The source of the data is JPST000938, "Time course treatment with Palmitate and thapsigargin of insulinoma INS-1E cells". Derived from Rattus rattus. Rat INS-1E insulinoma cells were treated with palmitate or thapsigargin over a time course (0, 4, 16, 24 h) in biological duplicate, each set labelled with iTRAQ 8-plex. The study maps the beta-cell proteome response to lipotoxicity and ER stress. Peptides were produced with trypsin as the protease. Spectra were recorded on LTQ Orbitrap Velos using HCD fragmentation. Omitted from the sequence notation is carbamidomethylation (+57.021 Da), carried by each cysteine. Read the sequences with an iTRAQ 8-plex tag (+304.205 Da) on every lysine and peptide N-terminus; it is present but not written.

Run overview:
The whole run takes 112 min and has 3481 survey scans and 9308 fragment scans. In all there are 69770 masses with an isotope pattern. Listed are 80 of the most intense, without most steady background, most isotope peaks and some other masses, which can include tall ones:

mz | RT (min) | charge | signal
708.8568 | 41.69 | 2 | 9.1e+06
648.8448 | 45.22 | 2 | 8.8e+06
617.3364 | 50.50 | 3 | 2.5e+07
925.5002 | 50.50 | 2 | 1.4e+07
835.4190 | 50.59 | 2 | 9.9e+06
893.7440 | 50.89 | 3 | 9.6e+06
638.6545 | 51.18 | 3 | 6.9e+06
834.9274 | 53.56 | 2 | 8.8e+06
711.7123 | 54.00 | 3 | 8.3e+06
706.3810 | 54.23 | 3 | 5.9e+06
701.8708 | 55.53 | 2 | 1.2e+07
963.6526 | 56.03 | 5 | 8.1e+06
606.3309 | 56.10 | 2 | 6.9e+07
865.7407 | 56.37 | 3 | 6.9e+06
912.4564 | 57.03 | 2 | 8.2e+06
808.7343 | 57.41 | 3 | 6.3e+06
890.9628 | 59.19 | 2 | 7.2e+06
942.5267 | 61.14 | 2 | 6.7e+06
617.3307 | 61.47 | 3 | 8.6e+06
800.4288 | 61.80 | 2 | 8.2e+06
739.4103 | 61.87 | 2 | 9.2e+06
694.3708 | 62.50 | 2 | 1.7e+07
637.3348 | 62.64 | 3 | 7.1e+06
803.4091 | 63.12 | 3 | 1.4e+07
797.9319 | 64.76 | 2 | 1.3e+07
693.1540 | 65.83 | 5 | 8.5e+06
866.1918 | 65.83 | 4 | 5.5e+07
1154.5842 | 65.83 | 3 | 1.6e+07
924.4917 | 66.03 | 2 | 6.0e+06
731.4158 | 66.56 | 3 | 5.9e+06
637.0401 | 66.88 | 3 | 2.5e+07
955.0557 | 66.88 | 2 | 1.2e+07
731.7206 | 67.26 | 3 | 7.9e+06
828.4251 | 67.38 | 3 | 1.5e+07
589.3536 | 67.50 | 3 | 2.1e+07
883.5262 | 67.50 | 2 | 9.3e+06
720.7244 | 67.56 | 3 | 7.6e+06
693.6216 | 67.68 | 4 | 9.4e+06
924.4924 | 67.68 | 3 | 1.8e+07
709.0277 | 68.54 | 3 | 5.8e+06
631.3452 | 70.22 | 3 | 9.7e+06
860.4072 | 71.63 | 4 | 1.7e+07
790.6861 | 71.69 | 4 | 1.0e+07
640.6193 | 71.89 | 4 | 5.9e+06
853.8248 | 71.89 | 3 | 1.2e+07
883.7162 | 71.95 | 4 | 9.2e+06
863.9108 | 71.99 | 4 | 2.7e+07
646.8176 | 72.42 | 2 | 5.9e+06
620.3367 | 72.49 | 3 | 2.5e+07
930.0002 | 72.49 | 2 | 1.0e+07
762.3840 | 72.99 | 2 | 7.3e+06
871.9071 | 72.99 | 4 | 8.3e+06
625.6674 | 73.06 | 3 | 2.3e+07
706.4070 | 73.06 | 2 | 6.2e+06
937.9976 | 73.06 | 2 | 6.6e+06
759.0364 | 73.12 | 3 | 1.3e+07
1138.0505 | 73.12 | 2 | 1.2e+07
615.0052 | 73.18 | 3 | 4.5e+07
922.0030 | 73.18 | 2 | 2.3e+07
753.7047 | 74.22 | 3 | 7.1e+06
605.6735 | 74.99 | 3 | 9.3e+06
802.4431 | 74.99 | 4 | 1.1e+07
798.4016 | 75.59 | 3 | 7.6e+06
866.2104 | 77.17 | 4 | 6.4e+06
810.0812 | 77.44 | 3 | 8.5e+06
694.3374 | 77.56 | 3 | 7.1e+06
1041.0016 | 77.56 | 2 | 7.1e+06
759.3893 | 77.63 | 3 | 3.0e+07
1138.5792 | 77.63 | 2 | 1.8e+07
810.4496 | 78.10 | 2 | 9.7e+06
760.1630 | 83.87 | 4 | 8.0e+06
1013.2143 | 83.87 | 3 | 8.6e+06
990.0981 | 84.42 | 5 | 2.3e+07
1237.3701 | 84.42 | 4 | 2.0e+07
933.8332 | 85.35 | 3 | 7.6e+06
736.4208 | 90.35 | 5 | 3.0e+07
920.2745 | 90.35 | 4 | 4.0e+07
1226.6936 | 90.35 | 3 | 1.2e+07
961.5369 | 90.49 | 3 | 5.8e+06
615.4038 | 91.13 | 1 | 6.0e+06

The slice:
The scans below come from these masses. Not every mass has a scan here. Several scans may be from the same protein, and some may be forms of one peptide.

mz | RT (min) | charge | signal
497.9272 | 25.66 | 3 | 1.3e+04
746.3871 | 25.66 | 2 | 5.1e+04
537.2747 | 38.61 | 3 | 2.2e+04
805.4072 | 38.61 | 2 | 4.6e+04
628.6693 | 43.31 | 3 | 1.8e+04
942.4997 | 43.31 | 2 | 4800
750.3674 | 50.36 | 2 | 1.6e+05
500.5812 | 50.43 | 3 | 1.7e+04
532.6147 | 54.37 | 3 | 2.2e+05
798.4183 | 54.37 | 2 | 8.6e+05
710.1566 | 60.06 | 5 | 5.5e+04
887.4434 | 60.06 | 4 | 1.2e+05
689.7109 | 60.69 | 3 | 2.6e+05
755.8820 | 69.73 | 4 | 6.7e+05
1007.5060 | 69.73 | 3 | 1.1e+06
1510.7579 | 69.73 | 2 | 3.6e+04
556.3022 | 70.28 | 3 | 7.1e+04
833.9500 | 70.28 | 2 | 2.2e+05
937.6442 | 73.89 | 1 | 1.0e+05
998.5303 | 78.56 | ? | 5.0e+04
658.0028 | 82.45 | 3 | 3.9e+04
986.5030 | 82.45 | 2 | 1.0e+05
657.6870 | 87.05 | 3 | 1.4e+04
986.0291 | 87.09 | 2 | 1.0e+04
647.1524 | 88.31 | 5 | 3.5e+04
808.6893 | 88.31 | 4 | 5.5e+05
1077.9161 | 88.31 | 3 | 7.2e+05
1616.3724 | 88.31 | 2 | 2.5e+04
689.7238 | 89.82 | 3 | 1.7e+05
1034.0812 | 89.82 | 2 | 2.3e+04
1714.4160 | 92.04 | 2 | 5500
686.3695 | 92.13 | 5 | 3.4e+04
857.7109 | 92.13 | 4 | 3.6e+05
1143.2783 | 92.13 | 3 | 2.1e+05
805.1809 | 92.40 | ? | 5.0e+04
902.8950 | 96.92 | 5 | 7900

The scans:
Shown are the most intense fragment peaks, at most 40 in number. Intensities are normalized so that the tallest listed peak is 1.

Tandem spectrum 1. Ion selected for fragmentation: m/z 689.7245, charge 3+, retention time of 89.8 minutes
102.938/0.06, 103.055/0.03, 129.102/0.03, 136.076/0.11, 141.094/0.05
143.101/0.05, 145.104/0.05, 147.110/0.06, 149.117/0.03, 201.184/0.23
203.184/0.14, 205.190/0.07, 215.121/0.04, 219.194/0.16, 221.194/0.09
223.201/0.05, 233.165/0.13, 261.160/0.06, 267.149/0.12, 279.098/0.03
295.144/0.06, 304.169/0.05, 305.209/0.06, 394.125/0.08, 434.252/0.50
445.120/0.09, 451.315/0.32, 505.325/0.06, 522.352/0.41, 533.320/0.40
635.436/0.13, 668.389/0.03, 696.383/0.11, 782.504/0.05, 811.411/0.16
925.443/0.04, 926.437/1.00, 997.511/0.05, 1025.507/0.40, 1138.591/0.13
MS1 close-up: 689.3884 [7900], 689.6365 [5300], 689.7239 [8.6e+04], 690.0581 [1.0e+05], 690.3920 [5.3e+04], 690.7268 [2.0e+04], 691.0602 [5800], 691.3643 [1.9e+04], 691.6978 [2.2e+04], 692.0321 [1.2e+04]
Leading candidate: EVYDDVLFFLAK [near certain]
Protein: Pre-mRNA processing factor 40 homolog B (Prpf40b, A0ABK0M0G0, Rattus norvegicus)
Matched peaks:
136.076,imm. Y
233.165,internal LF-CO
261.160,internal LF
267.149,internal FF-CO
279.098,internal YD
295.144,internal FF
305.209,intact tag
394.125,internal YDD
434.252,b1+
451.315,y1+
505.325,a2+
522.352,y2+
533.320,b2+
635.436,y3+
668.389,a3+
696.383,b3+
782.504,y4+
811.411,b4+
926.437,b5+
997.511,a6+
1025.507,b6+
1138.591,b7+

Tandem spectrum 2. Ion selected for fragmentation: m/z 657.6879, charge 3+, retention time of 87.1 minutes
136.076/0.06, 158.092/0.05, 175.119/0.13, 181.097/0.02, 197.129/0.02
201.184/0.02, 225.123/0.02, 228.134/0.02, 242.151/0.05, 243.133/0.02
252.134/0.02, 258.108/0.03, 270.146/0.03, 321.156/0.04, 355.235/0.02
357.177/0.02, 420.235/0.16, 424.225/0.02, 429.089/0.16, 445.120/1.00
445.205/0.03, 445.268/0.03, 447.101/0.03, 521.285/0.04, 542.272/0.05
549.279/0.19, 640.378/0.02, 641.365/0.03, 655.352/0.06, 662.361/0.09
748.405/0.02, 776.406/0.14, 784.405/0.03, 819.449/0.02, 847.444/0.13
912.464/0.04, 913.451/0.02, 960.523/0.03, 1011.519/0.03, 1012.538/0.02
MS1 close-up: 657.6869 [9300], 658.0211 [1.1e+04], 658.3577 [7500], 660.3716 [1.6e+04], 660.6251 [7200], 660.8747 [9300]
Leading candidate: DEINALVQELGFYR [near certain]
Protein: Selenoprotein M (Selenom, A0A0G2JZZ4, Rattus norvegicus)
Matched peaks:
136.076,imm. Y
158.092,y1-NH3+
175.119,y1+
228.134,internal IN
243.133,y3++
258.108,internal QE
321.156,y2-NH3+
357.177,internal EIN
420.235,b1+
521.285,a2+
542.272,y4+
549.279,b2+
655.352,y5+
662.361,b3+
748.405,a4+
776.406,b4+
784.405,y6+
819.449,a5+
847.444,b5+
912.464,y7+
960.523,b6+
1011.519,y8+
1012.538,y8+ isotope

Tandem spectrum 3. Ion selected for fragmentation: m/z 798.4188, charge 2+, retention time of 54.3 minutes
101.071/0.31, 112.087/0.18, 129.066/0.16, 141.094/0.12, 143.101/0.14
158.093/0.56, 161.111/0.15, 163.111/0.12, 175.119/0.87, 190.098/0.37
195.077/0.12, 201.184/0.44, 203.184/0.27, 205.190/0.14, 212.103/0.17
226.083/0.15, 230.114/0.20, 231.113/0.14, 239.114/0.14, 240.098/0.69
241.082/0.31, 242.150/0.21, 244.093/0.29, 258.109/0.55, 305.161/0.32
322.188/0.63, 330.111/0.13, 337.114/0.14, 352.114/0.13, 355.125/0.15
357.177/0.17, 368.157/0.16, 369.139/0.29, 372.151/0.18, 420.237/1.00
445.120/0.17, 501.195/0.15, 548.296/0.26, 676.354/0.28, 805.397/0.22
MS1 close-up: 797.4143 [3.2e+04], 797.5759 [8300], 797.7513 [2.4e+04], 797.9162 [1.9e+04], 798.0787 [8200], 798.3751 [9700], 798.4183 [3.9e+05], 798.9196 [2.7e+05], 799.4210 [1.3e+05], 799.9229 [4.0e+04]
Leading candidate: DQQEVIQEFR [near certain]
Protein: RNA helicase (Dhx58, D3ZD46, Rattus norvegicus)
Matched peaks:
101.071,imm. Q
112.087,imm. R-NH3
158.093,y1-NH3+
175.119,y1+
305.161,y2-NH3+
322.188,y2+
357.177,internal QEV
420.237,b1+
548.296,b2+
676.354,b3+
805.397,b4+

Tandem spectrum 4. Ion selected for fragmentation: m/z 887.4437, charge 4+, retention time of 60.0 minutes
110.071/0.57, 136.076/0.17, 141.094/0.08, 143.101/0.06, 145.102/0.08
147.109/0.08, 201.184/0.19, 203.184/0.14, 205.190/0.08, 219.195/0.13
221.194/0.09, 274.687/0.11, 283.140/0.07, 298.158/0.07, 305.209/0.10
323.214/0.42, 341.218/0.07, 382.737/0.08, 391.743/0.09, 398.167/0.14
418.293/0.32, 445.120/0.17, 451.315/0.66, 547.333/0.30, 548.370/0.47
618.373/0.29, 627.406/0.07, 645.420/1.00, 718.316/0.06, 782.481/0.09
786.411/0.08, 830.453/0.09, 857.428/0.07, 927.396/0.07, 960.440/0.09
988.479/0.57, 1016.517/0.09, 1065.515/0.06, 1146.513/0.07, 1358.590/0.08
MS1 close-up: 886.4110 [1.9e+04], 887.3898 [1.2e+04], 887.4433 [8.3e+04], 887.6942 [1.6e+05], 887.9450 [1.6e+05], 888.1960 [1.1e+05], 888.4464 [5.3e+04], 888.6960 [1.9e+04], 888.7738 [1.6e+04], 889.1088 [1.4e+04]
Leading candidate: LEAPDADELPRSDFDPGQDTYQHPPK [very likely]
Protein: Aconitate hydratase, mitochondrial (Aco2, Q9ER34, Rattus norvegicus)
Matched peaks:
110.071,imm. H
136.076,imm. Y
274.687,y2++
283.140,internal PGQ
305.209,intact tag
323.214,y3++
391.743,y4++
398.167,internal DPGQ
418.293,b1+
451.315,y1+
547.333,b2+
548.370,y2+
618.373,b3+
627.406,y3-H2O+
645.420,y3+
718.316,internal PRSDFD
782.481,y4+
786.411,y11++
830.453,b5+
857.428,b13++
988.479,b15++
1016.517,b7+
1065.515,b17++

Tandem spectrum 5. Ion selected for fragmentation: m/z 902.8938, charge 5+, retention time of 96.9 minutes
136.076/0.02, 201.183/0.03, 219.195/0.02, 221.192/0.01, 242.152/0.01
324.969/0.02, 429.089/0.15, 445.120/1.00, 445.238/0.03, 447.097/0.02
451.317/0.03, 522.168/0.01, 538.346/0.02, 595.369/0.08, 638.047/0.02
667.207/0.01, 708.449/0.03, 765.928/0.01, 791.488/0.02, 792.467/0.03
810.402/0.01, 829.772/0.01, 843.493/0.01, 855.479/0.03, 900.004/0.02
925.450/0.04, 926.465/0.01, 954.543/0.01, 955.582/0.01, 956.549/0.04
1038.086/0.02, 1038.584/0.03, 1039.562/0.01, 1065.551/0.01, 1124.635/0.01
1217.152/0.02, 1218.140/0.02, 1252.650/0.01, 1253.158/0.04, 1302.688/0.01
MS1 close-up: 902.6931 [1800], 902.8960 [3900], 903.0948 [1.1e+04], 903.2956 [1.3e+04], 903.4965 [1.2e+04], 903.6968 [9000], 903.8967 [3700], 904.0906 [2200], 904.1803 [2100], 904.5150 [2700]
Leading candidate: QDVYDLLKTNLYQDDAVTGEAAGLALGLVM[Oxidation]LGSK [very likely]
Protein: 26S proteasome non-ATPase regulatory subunit 1 (Psmd1, O88761, Rattus norvegicus)
Matched peaks:
136.076,imm. Y
242.152,internal AGL
451.317,y1+
538.346,y2+
595.369,y3+
708.449,y4+
791.488,y5-CH4SO+
792.467,b8++
810.402,b4+
855.479,y5+
900.004,b10++
925.450,b5+
926.465,b5+ isotope
954.543,y6+
956.549,b11++
1038.086,b12++
1038.584,b12++ isotope
1039.562,y19++
1124.635,y8+
1217.152,b15++
1252.650,b16++

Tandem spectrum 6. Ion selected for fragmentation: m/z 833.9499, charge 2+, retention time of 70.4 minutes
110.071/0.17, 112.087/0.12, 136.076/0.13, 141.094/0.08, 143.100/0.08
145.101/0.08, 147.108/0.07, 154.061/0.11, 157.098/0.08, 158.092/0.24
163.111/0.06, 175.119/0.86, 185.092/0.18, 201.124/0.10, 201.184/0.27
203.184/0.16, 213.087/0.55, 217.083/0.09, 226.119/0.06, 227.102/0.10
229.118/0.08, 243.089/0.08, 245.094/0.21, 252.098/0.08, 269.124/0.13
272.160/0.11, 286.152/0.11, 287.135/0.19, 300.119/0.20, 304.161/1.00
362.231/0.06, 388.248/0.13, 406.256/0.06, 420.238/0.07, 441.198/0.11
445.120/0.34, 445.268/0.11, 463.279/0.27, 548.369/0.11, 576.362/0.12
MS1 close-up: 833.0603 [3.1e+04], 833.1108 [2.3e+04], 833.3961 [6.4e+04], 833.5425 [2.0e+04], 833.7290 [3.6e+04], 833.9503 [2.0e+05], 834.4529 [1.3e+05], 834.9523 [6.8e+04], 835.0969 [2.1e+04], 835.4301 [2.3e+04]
Leading candidate: TGLLFSPDIDER [very likely]
Protein: Rho GTPase-activating protein 11A (Arhgap11a, D3Z951, Rattus norvegicus)
Matched peaks:
112.087,imm. R-NH3
157.098,internal SP-CO
158.092,y1-NH3+
175.119,y1+
185.092,internal SP
201.124,internal DI-CO
213.087,internal PD
229.118,internal DI
286.152,y2-H2O+
287.135,y2-NH3+
300.119,internal SPD
304.161,y2+
406.256,b1+
441.198,internal PDID
445.268,b2-H2O+
463.279,b2+
548.369,a3+
576.362,b3+

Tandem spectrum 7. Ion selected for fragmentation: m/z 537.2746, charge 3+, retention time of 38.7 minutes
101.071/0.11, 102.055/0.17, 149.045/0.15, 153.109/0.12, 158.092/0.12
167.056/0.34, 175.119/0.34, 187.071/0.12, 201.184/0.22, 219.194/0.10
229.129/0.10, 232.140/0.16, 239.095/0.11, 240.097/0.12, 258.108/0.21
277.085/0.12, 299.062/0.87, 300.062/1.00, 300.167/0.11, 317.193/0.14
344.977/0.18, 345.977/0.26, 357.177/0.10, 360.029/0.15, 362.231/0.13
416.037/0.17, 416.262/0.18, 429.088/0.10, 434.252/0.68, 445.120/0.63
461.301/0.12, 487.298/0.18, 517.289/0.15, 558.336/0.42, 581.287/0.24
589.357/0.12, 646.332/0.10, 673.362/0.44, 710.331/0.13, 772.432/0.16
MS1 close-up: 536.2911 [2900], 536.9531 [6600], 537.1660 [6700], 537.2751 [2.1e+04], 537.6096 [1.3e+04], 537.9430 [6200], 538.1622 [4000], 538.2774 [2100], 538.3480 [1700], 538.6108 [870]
Leading candidate: EM[Oxidation]EQVDAAVAAR [near certain]
Protein: Small G protein signaling modulator 2 (Sgsm2, A0A0U1RS33, Rattus norvegicus)
Matched peaks:
101.071,imm. Q
102.055,imm. E
158.092,y1-NH3+
175.119,y1+
229.129,y2-NH3+
258.108,internal DAA
300.167,y3-NH3+
317.193,y3+
357.177,internal EQV
416.262,y4+
434.252,b1+
487.298,y5+
517.289,b2-CH4SO+
558.336,y6+
581.287,b2+
646.332,b3-CH4SO+
673.362,y7+
710.331,b3+
772.432,y8+

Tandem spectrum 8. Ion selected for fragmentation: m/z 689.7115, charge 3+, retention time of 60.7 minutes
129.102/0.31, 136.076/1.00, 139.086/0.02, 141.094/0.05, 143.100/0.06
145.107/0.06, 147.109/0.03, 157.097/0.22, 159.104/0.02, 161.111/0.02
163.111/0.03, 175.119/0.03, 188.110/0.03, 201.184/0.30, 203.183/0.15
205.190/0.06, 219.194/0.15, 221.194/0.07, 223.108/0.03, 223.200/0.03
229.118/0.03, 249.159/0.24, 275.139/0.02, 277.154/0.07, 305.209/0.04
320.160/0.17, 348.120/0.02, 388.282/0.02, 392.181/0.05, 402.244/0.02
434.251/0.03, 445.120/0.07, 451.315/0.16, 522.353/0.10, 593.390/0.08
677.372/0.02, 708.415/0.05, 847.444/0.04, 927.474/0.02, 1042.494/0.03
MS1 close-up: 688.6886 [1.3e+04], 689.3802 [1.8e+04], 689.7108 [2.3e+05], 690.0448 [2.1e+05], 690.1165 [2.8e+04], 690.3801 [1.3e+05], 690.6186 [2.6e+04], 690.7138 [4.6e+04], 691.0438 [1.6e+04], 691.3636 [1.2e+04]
Leading candidate: no confident match

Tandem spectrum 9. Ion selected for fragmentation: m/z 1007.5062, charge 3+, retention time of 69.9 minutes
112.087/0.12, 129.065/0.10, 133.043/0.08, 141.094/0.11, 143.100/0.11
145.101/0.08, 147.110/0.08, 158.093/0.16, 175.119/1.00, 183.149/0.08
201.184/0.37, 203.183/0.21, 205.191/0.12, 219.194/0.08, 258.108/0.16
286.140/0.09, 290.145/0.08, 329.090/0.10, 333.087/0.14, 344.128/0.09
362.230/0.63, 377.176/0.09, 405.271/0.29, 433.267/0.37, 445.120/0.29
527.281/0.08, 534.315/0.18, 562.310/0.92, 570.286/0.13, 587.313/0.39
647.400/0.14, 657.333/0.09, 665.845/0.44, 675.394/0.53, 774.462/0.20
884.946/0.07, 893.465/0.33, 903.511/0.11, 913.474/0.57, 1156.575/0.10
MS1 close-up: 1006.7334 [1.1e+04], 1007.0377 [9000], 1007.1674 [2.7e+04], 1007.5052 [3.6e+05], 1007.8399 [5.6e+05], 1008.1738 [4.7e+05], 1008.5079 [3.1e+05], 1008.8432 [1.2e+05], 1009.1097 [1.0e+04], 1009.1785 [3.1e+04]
Leading candidate: GAELVEGCDGILGDNFRPTQPLSDR [near certain]
Protein: Carbonic anhydrase-related protein (Ca8, Q5PPN4, Rattus norvegicus)
Matched peaks:
112.087,imm. R-NH3
133.043,imm. C(cam)
158.093,y1-NH3+
175.119,y1+
286.140,internal VEG
290.145,y2+
333.087,internal GCD
362.230,b1+
377.176,y3+
405.271,a2+
433.267,b2+
534.315,a3+
562.310,b3+
570.286,y5-NH3+
587.313,y5+
647.400,a4+
657.333,y11-NH3++
665.845,y11++
675.394,b4+
774.462,b5+
884.946,y16-NH3++
893.465,y16++
903.511,b6+
913.474,y8+

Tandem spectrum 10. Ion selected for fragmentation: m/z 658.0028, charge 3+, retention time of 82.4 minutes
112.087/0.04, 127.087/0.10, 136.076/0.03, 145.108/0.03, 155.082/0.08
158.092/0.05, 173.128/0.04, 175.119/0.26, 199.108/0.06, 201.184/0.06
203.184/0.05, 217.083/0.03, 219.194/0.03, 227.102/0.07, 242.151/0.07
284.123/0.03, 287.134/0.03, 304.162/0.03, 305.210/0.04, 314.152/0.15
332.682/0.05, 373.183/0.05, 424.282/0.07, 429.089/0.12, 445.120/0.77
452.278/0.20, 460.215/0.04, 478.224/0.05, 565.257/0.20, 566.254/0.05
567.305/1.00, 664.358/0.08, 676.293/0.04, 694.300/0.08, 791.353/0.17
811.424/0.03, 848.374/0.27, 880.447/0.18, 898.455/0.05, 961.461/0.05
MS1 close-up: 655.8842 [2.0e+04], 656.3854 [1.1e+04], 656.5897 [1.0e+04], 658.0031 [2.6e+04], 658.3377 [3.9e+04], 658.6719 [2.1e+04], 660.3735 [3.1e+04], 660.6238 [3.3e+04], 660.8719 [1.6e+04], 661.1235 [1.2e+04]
Leading candidate: FDPFSLLGPESSSER [near certain]
Protein: KIAA1671 homolog (Kiaa1671, A0A0G2JZ88, Rattus norvegicus)
Matched peaks:
112.087,imm. R-NH3
127.087,internal GP-CO
155.082,internal GP
158.092,y1-NH3+
175.119,y1+
199.108,internal PE-CO
217.083,internal ES
227.102,internal PE
284.123,internal GPE
287.134,y2-NH3+
304.162,y2+
305.210,intact tag
373.183,y3-H2O+
424.282,a1+
452.278,b1+
460.215,y4-H2O+
478.224,y4+
565.257,y5+
566.254,y5+ isotope
567.305,b2+
664.358,b3+
676.293,y6-H2O+
694.300,y6+
791.353,y7+
811.424,b4+
848.374,y8+
880.447,b5-H2O+
898.455,b5+
961.461,y9+

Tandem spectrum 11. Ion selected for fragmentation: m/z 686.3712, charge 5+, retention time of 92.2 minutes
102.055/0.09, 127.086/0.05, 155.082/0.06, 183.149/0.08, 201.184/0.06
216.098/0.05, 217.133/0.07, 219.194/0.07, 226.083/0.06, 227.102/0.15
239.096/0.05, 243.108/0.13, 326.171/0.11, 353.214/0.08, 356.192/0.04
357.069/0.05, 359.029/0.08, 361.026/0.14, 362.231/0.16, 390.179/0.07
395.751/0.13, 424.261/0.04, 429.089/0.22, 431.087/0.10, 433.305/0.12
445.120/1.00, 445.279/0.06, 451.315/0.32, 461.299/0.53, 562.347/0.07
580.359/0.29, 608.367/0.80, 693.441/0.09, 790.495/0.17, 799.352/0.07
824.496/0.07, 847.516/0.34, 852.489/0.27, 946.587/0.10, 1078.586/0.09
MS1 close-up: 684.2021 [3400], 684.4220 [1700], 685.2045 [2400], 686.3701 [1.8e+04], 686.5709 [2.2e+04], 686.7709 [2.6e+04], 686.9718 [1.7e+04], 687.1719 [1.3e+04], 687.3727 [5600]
Leading candidate: GVFPFPEVSQEELSEINQFVGPLEK [very likely]
Protein: Complex I assembly factor ACAD9, mitochondrial (Acad9, B1WC61, Rattus norvegicus)
Matched peaks:
102.055,imm. E
127.086,internal GP-CO
155.082,internal GP
216.098,internal SQ
227.102,internal PE
243.108,internal NQ
326.171,internal PEV
356.192,internal INQ
362.231,b1+
390.179,internal NQF
395.751,y4++
424.261,y5++
433.305,a2+
451.315,y1+
461.299,b2+
562.347,y2-H2O+
580.359,y2+
608.367,b3+
693.441,y3+
790.495,y4+
824.496,a5+
847.516,y5+
852.489,b5+
946.587,y6+
1078.586,b7+

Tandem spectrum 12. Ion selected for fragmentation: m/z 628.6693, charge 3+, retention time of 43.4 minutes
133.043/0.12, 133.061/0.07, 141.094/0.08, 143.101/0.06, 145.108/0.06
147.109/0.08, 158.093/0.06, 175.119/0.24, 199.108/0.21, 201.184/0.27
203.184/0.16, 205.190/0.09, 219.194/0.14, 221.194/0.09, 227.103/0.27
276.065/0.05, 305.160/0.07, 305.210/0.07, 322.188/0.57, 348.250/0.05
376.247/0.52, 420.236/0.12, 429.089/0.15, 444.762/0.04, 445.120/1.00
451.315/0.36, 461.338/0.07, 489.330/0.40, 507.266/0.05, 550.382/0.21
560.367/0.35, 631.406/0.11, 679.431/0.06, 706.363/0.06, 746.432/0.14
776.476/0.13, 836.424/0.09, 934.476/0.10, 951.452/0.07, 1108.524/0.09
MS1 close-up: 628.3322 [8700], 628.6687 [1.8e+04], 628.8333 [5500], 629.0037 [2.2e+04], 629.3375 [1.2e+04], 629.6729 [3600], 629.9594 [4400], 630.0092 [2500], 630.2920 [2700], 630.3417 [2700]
Leading candidate: ALAADCSDPEVK [near certain]
Protein: Armadillo repeat containing, X-linked 4 (Armcx4, A0A8I5ZMH4, Rattus norvegicus)
Matched peaks:
133.043,imm. C(cam)
305.210,intact tag
348.250,a1+
376.247,b1+
451.315,y1+
461.338,a2+
489.330,b2+
550.382,y2+
560.367,b3+
631.406,b4+
679.431,y3+
746.432,b5+
776.476,y4+
1108.524,b8+

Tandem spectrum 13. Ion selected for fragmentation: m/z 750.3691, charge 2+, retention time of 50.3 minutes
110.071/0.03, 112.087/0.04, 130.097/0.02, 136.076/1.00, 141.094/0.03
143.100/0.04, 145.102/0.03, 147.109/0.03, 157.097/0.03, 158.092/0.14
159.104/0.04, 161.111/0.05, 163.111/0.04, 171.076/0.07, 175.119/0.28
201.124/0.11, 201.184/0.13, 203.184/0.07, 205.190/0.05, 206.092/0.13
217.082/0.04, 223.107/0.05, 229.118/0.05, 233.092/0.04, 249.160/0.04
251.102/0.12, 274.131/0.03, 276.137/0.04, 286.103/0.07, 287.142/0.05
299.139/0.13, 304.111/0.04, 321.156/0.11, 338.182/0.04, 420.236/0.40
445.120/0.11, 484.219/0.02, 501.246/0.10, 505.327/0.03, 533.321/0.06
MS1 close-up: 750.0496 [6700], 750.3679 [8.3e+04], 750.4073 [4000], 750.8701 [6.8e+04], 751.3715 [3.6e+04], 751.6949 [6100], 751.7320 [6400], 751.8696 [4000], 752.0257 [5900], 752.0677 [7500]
Leading candidate: DIYSTDYYR [near certain]
Protein: High affinity nerve growth factor receptor (Ntrk1, P35739, Rattus norvegicus)
Matched peaks:
112.087,imm. R-NH3
136.076,imm. Y
158.092,y1-NH3+
175.119,y1+
217.082,internal TD
223.107,internal YS-CO
233.092,internal YS-H2O
251.102,internal YS
286.103,internal STD-H2O
304.111,internal STD
321.156,y2-NH3+
338.182,y2+
420.236,b1+
484.219,y7++
501.246,y3+
505.327,a2+
533.321,b2+

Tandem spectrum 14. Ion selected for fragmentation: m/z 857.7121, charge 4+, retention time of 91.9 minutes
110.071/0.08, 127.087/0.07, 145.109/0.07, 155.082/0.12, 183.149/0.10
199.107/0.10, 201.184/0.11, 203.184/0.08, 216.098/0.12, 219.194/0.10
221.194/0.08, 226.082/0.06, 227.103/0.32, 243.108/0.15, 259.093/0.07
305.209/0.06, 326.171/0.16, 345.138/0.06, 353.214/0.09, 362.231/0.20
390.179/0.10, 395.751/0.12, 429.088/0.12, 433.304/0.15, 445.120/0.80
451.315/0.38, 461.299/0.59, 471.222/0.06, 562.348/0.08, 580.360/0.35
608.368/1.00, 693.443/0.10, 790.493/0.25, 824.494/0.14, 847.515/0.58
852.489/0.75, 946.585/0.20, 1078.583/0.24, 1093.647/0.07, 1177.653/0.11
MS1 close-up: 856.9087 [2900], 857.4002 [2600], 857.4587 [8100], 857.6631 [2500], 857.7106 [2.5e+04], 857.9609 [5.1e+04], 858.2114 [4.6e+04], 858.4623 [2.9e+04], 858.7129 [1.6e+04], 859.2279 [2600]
The same neutral mass as scan 11, at another charge and at about the same time. Recurring here: scan 11's b7+, y1+, y2+, y3+, y4+, y4++, y5+ and y6+.
Leading candidate: GVFPFPEVSQEELSEINQFVGPLEK [near certain]
Protein: Complex I assembly factor ACAD9, mitochondrial (Acad9, B1WC61, Rattus norvegicus)
Matched peaks:
127.087,internal GP-CO
155.082,internal GP
199.107,internal PE-CO
216.098,internal SQ
227.103,internal PE
243.108,internal NQ
259.093,internal EE
305.209,intact tag
326.171,internal PEV
345.138,internal SQE
362.231,b1+
390.179,internal NQF
395.751,y4++
433.304,a2+
451.315,y1+
461.299,b2+
471.222,internal PFPE
562.348,y2-H2O+
580.360,y2+
608.368,b3+
693.443,y3+
790.493,y4+
824.494,a5+
847.515,y5+
852.489,b5+
946.585,y6+
1078.583,b7+
1093.647,y7+
1177.653,b8+

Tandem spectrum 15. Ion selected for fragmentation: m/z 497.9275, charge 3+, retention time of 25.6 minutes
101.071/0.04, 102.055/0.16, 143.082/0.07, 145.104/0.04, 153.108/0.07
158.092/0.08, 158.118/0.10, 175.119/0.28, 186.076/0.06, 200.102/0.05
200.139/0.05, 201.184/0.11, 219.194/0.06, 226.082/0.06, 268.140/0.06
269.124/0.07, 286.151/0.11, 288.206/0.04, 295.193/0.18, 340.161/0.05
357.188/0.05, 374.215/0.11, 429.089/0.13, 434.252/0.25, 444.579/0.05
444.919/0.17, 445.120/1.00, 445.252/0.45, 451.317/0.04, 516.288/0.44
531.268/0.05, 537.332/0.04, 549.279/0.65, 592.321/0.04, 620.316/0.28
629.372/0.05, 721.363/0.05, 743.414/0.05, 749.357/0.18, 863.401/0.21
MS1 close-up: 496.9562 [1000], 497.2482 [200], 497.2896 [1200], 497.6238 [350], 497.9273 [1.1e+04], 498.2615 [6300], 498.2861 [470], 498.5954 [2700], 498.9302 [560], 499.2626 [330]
Leading candidate: EDAENLAAAQR [near certain]
Protein: Brefeldin A-inhibited guanine nucleotide-exchange protein 1 (Arfgef1, D4A631, Rattus norvegicus)
Matched peaks:
101.071,imm. Q
102.055,imm. E
143.082,internal AA
158.092,y1-NH3+
175.119,y1+
200.102,internal AQ
286.151,y2-NH3+
357.188,y3-NH3+
374.215,y3+
434.252,b1+
445.252,y4+
516.288,y5+
531.268,b2-H2O+
549.279,b2+
592.321,a3+
620.316,b3+
629.372,y6+
721.363,a4+
743.414,y7+
749.357,b4+
863.401,b5+

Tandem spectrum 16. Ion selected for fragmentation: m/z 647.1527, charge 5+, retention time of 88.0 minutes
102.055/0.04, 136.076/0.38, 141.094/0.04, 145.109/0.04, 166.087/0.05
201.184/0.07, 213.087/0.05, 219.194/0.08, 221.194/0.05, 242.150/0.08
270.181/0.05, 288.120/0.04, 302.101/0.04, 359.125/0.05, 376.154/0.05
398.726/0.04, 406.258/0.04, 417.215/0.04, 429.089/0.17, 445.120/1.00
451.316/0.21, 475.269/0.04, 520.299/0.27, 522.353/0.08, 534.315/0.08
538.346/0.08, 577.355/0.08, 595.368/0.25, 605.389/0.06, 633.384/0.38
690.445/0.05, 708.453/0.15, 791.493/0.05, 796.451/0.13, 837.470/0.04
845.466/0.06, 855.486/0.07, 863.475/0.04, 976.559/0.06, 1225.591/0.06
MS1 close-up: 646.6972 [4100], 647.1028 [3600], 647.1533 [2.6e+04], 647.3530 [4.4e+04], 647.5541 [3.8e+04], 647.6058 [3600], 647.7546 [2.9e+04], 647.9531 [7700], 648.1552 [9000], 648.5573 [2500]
Relative to scan 5, this peptide measures about 1278.71 Da lighter. Recurring here: scan 5's y1+, y2+, y3+, y4+ and y5+.
Leading candidate: TNLYQDDAVTGEAAGLALGLVM[Oxidation]LGSK [very likely]
Protein: 26S proteasome non-ATPase regulatory subunit 1 (Psmd1, O88761, Rattus norvegicus)
Matched peaks:
102.055,imm. E
136.076,imm. Y
242.150,internal AGL
270.181,internal GLV
288.120,internal TGE
302.101,internal DDA
406.258,b1+
417.215,internal GLVM[Oxidation]
451.316,y1+
520.299,b2+
538.346,y2+
577.355,y3-H2O+
595.368,y3+
605.389,a3+
633.384,b3+
690.445,y4-H2O+
708.453,y4+
791.493,y5-CH4SO+
796.451,b4+
837.470,y5-H2O+
855.486,y5+
1225.591,b8+

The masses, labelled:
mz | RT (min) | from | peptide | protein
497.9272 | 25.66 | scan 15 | EDAENLAAAQR | Arfgef1
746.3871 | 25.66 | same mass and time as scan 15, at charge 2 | EDAENLAAAQR | Arfgef1
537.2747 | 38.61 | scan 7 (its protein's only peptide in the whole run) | EM[Oxidation]EQVDAAVAAR | Sgsm2 (rests on one peptide)
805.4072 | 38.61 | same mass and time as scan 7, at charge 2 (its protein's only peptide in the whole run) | EM[Oxidation]EQVDAAVAAR | Sgsm2 (rests on one peptide)
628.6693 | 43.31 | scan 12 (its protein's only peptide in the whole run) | ALAADCSDPEVK | Armcx4 (rests on one peptide)
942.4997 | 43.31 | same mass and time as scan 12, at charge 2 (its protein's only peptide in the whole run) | ALAADCSDPEVK | Armcx4 (rests on one peptide)
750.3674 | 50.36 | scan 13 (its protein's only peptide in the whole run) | DIYSTDYYR | Ntrk1 (rests on one peptide)
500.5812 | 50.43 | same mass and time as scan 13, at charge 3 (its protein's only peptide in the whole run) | DIYSTDYYR | Ntrk1 (rests on one peptide)
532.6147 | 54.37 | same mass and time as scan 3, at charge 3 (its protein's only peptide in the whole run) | DQQEVIQEFR | Dhx58 (rests on one peptide)
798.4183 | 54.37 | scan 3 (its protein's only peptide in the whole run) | DQQEVIQEFR | Dhx58 (rests on one peptide)
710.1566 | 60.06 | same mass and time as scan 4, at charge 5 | LEAPDADELPRSDFDPGQDTYQHPPK | Aco2
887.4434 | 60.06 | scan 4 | LEAPDADELPRSDFDPGQDTYQHPPK | Aco2
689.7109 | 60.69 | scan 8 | unlabelled | -
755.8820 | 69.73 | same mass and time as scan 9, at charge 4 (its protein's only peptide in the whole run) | GAELVEGCDGILGDNFRPTQPLSDR | Ca8 (rests on one peptide)
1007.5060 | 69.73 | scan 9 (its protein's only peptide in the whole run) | GAELVEGCDGILGDNFRPTQPLSDR | Ca8 (rests on one peptide)
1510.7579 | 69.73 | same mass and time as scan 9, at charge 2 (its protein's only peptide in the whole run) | GAELVEGCDGILGDNFRPTQPLSDR | Ca8 (rests on one peptide)
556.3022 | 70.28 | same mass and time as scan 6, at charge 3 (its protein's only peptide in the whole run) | TGLLFSPDIDER | Arhgap11a (rests on one peptide)
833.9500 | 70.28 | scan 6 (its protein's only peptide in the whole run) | TGLLFSPDIDER | Arhgap11a (rests on one peptide)
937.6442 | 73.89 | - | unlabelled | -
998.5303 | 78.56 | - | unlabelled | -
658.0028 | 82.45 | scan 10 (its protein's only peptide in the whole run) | FDPFSLLGPESSSER | KIAA1671 homolog (A0A0G2JZ88) (rests on one peptide)
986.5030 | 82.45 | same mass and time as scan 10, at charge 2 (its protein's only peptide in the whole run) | FDPFSLLGPESSSER | KIAA1671 homolog (A0A0G2JZ88) (rests on one peptide)
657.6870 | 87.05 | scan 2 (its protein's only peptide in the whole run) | DEINALVQELGFYR | Selenom (rests on one peptide)
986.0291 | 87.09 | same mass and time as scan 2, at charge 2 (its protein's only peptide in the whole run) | DEINALVQELGFYR | Selenom (rests on one peptide)
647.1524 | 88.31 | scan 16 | TNLYQDDAVTGEAAGLALGLVM[Oxidation]LGSK | Psmd1
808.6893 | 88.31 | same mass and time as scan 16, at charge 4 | TNLYQDDAVTGEAAGLALGLVM[Oxidation]LGSK | Psmd1
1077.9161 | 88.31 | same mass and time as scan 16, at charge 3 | TNLYQDDAVTGEAAGLALGLVM[Oxidation]LGSK | Psmd1
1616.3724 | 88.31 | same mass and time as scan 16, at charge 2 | TNLYQDDAVTGEAAGLALGLVM[Oxidation]LGSK | Psmd1
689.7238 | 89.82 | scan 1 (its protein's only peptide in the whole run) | EVYDDVLFFLAK | Prpf40b (rests on one peptide)
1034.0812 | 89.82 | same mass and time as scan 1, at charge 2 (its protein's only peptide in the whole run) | EVYDDVLFFLAK | Prpf40b (rests on one peptide)
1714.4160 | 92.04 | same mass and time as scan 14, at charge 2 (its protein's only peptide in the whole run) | GVFPFPEVSQEELSEINQFVGPLEK | Acad9 (rests on one peptide)
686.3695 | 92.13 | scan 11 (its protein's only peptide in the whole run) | GVFPFPEVSQEELSEINQFVGPLEK | Acad9 (rests on one peptide)
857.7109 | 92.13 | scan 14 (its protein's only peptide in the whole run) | GVFPFPEVSQEELSEINQFVGPLEK | Acad9 (rests on one peptide)
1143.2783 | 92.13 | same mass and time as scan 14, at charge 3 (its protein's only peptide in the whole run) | GVFPFPEVSQEELSEINQFVGPLEK | Acad9 (rests on one peptide)
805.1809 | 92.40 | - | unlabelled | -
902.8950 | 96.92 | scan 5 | QDVYDLLKTNLYQDDAVTGEAAGLALGLVM[Oxidation]LGSK | Psmd1

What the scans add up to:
- Scans 5 and 16: 2 peptides of 26S proteasome non-ATPase regulatory subunit 1 (Psmd1, O88761, Rattus norvegicus). These scans cover residues 491-524 of its 953 residues.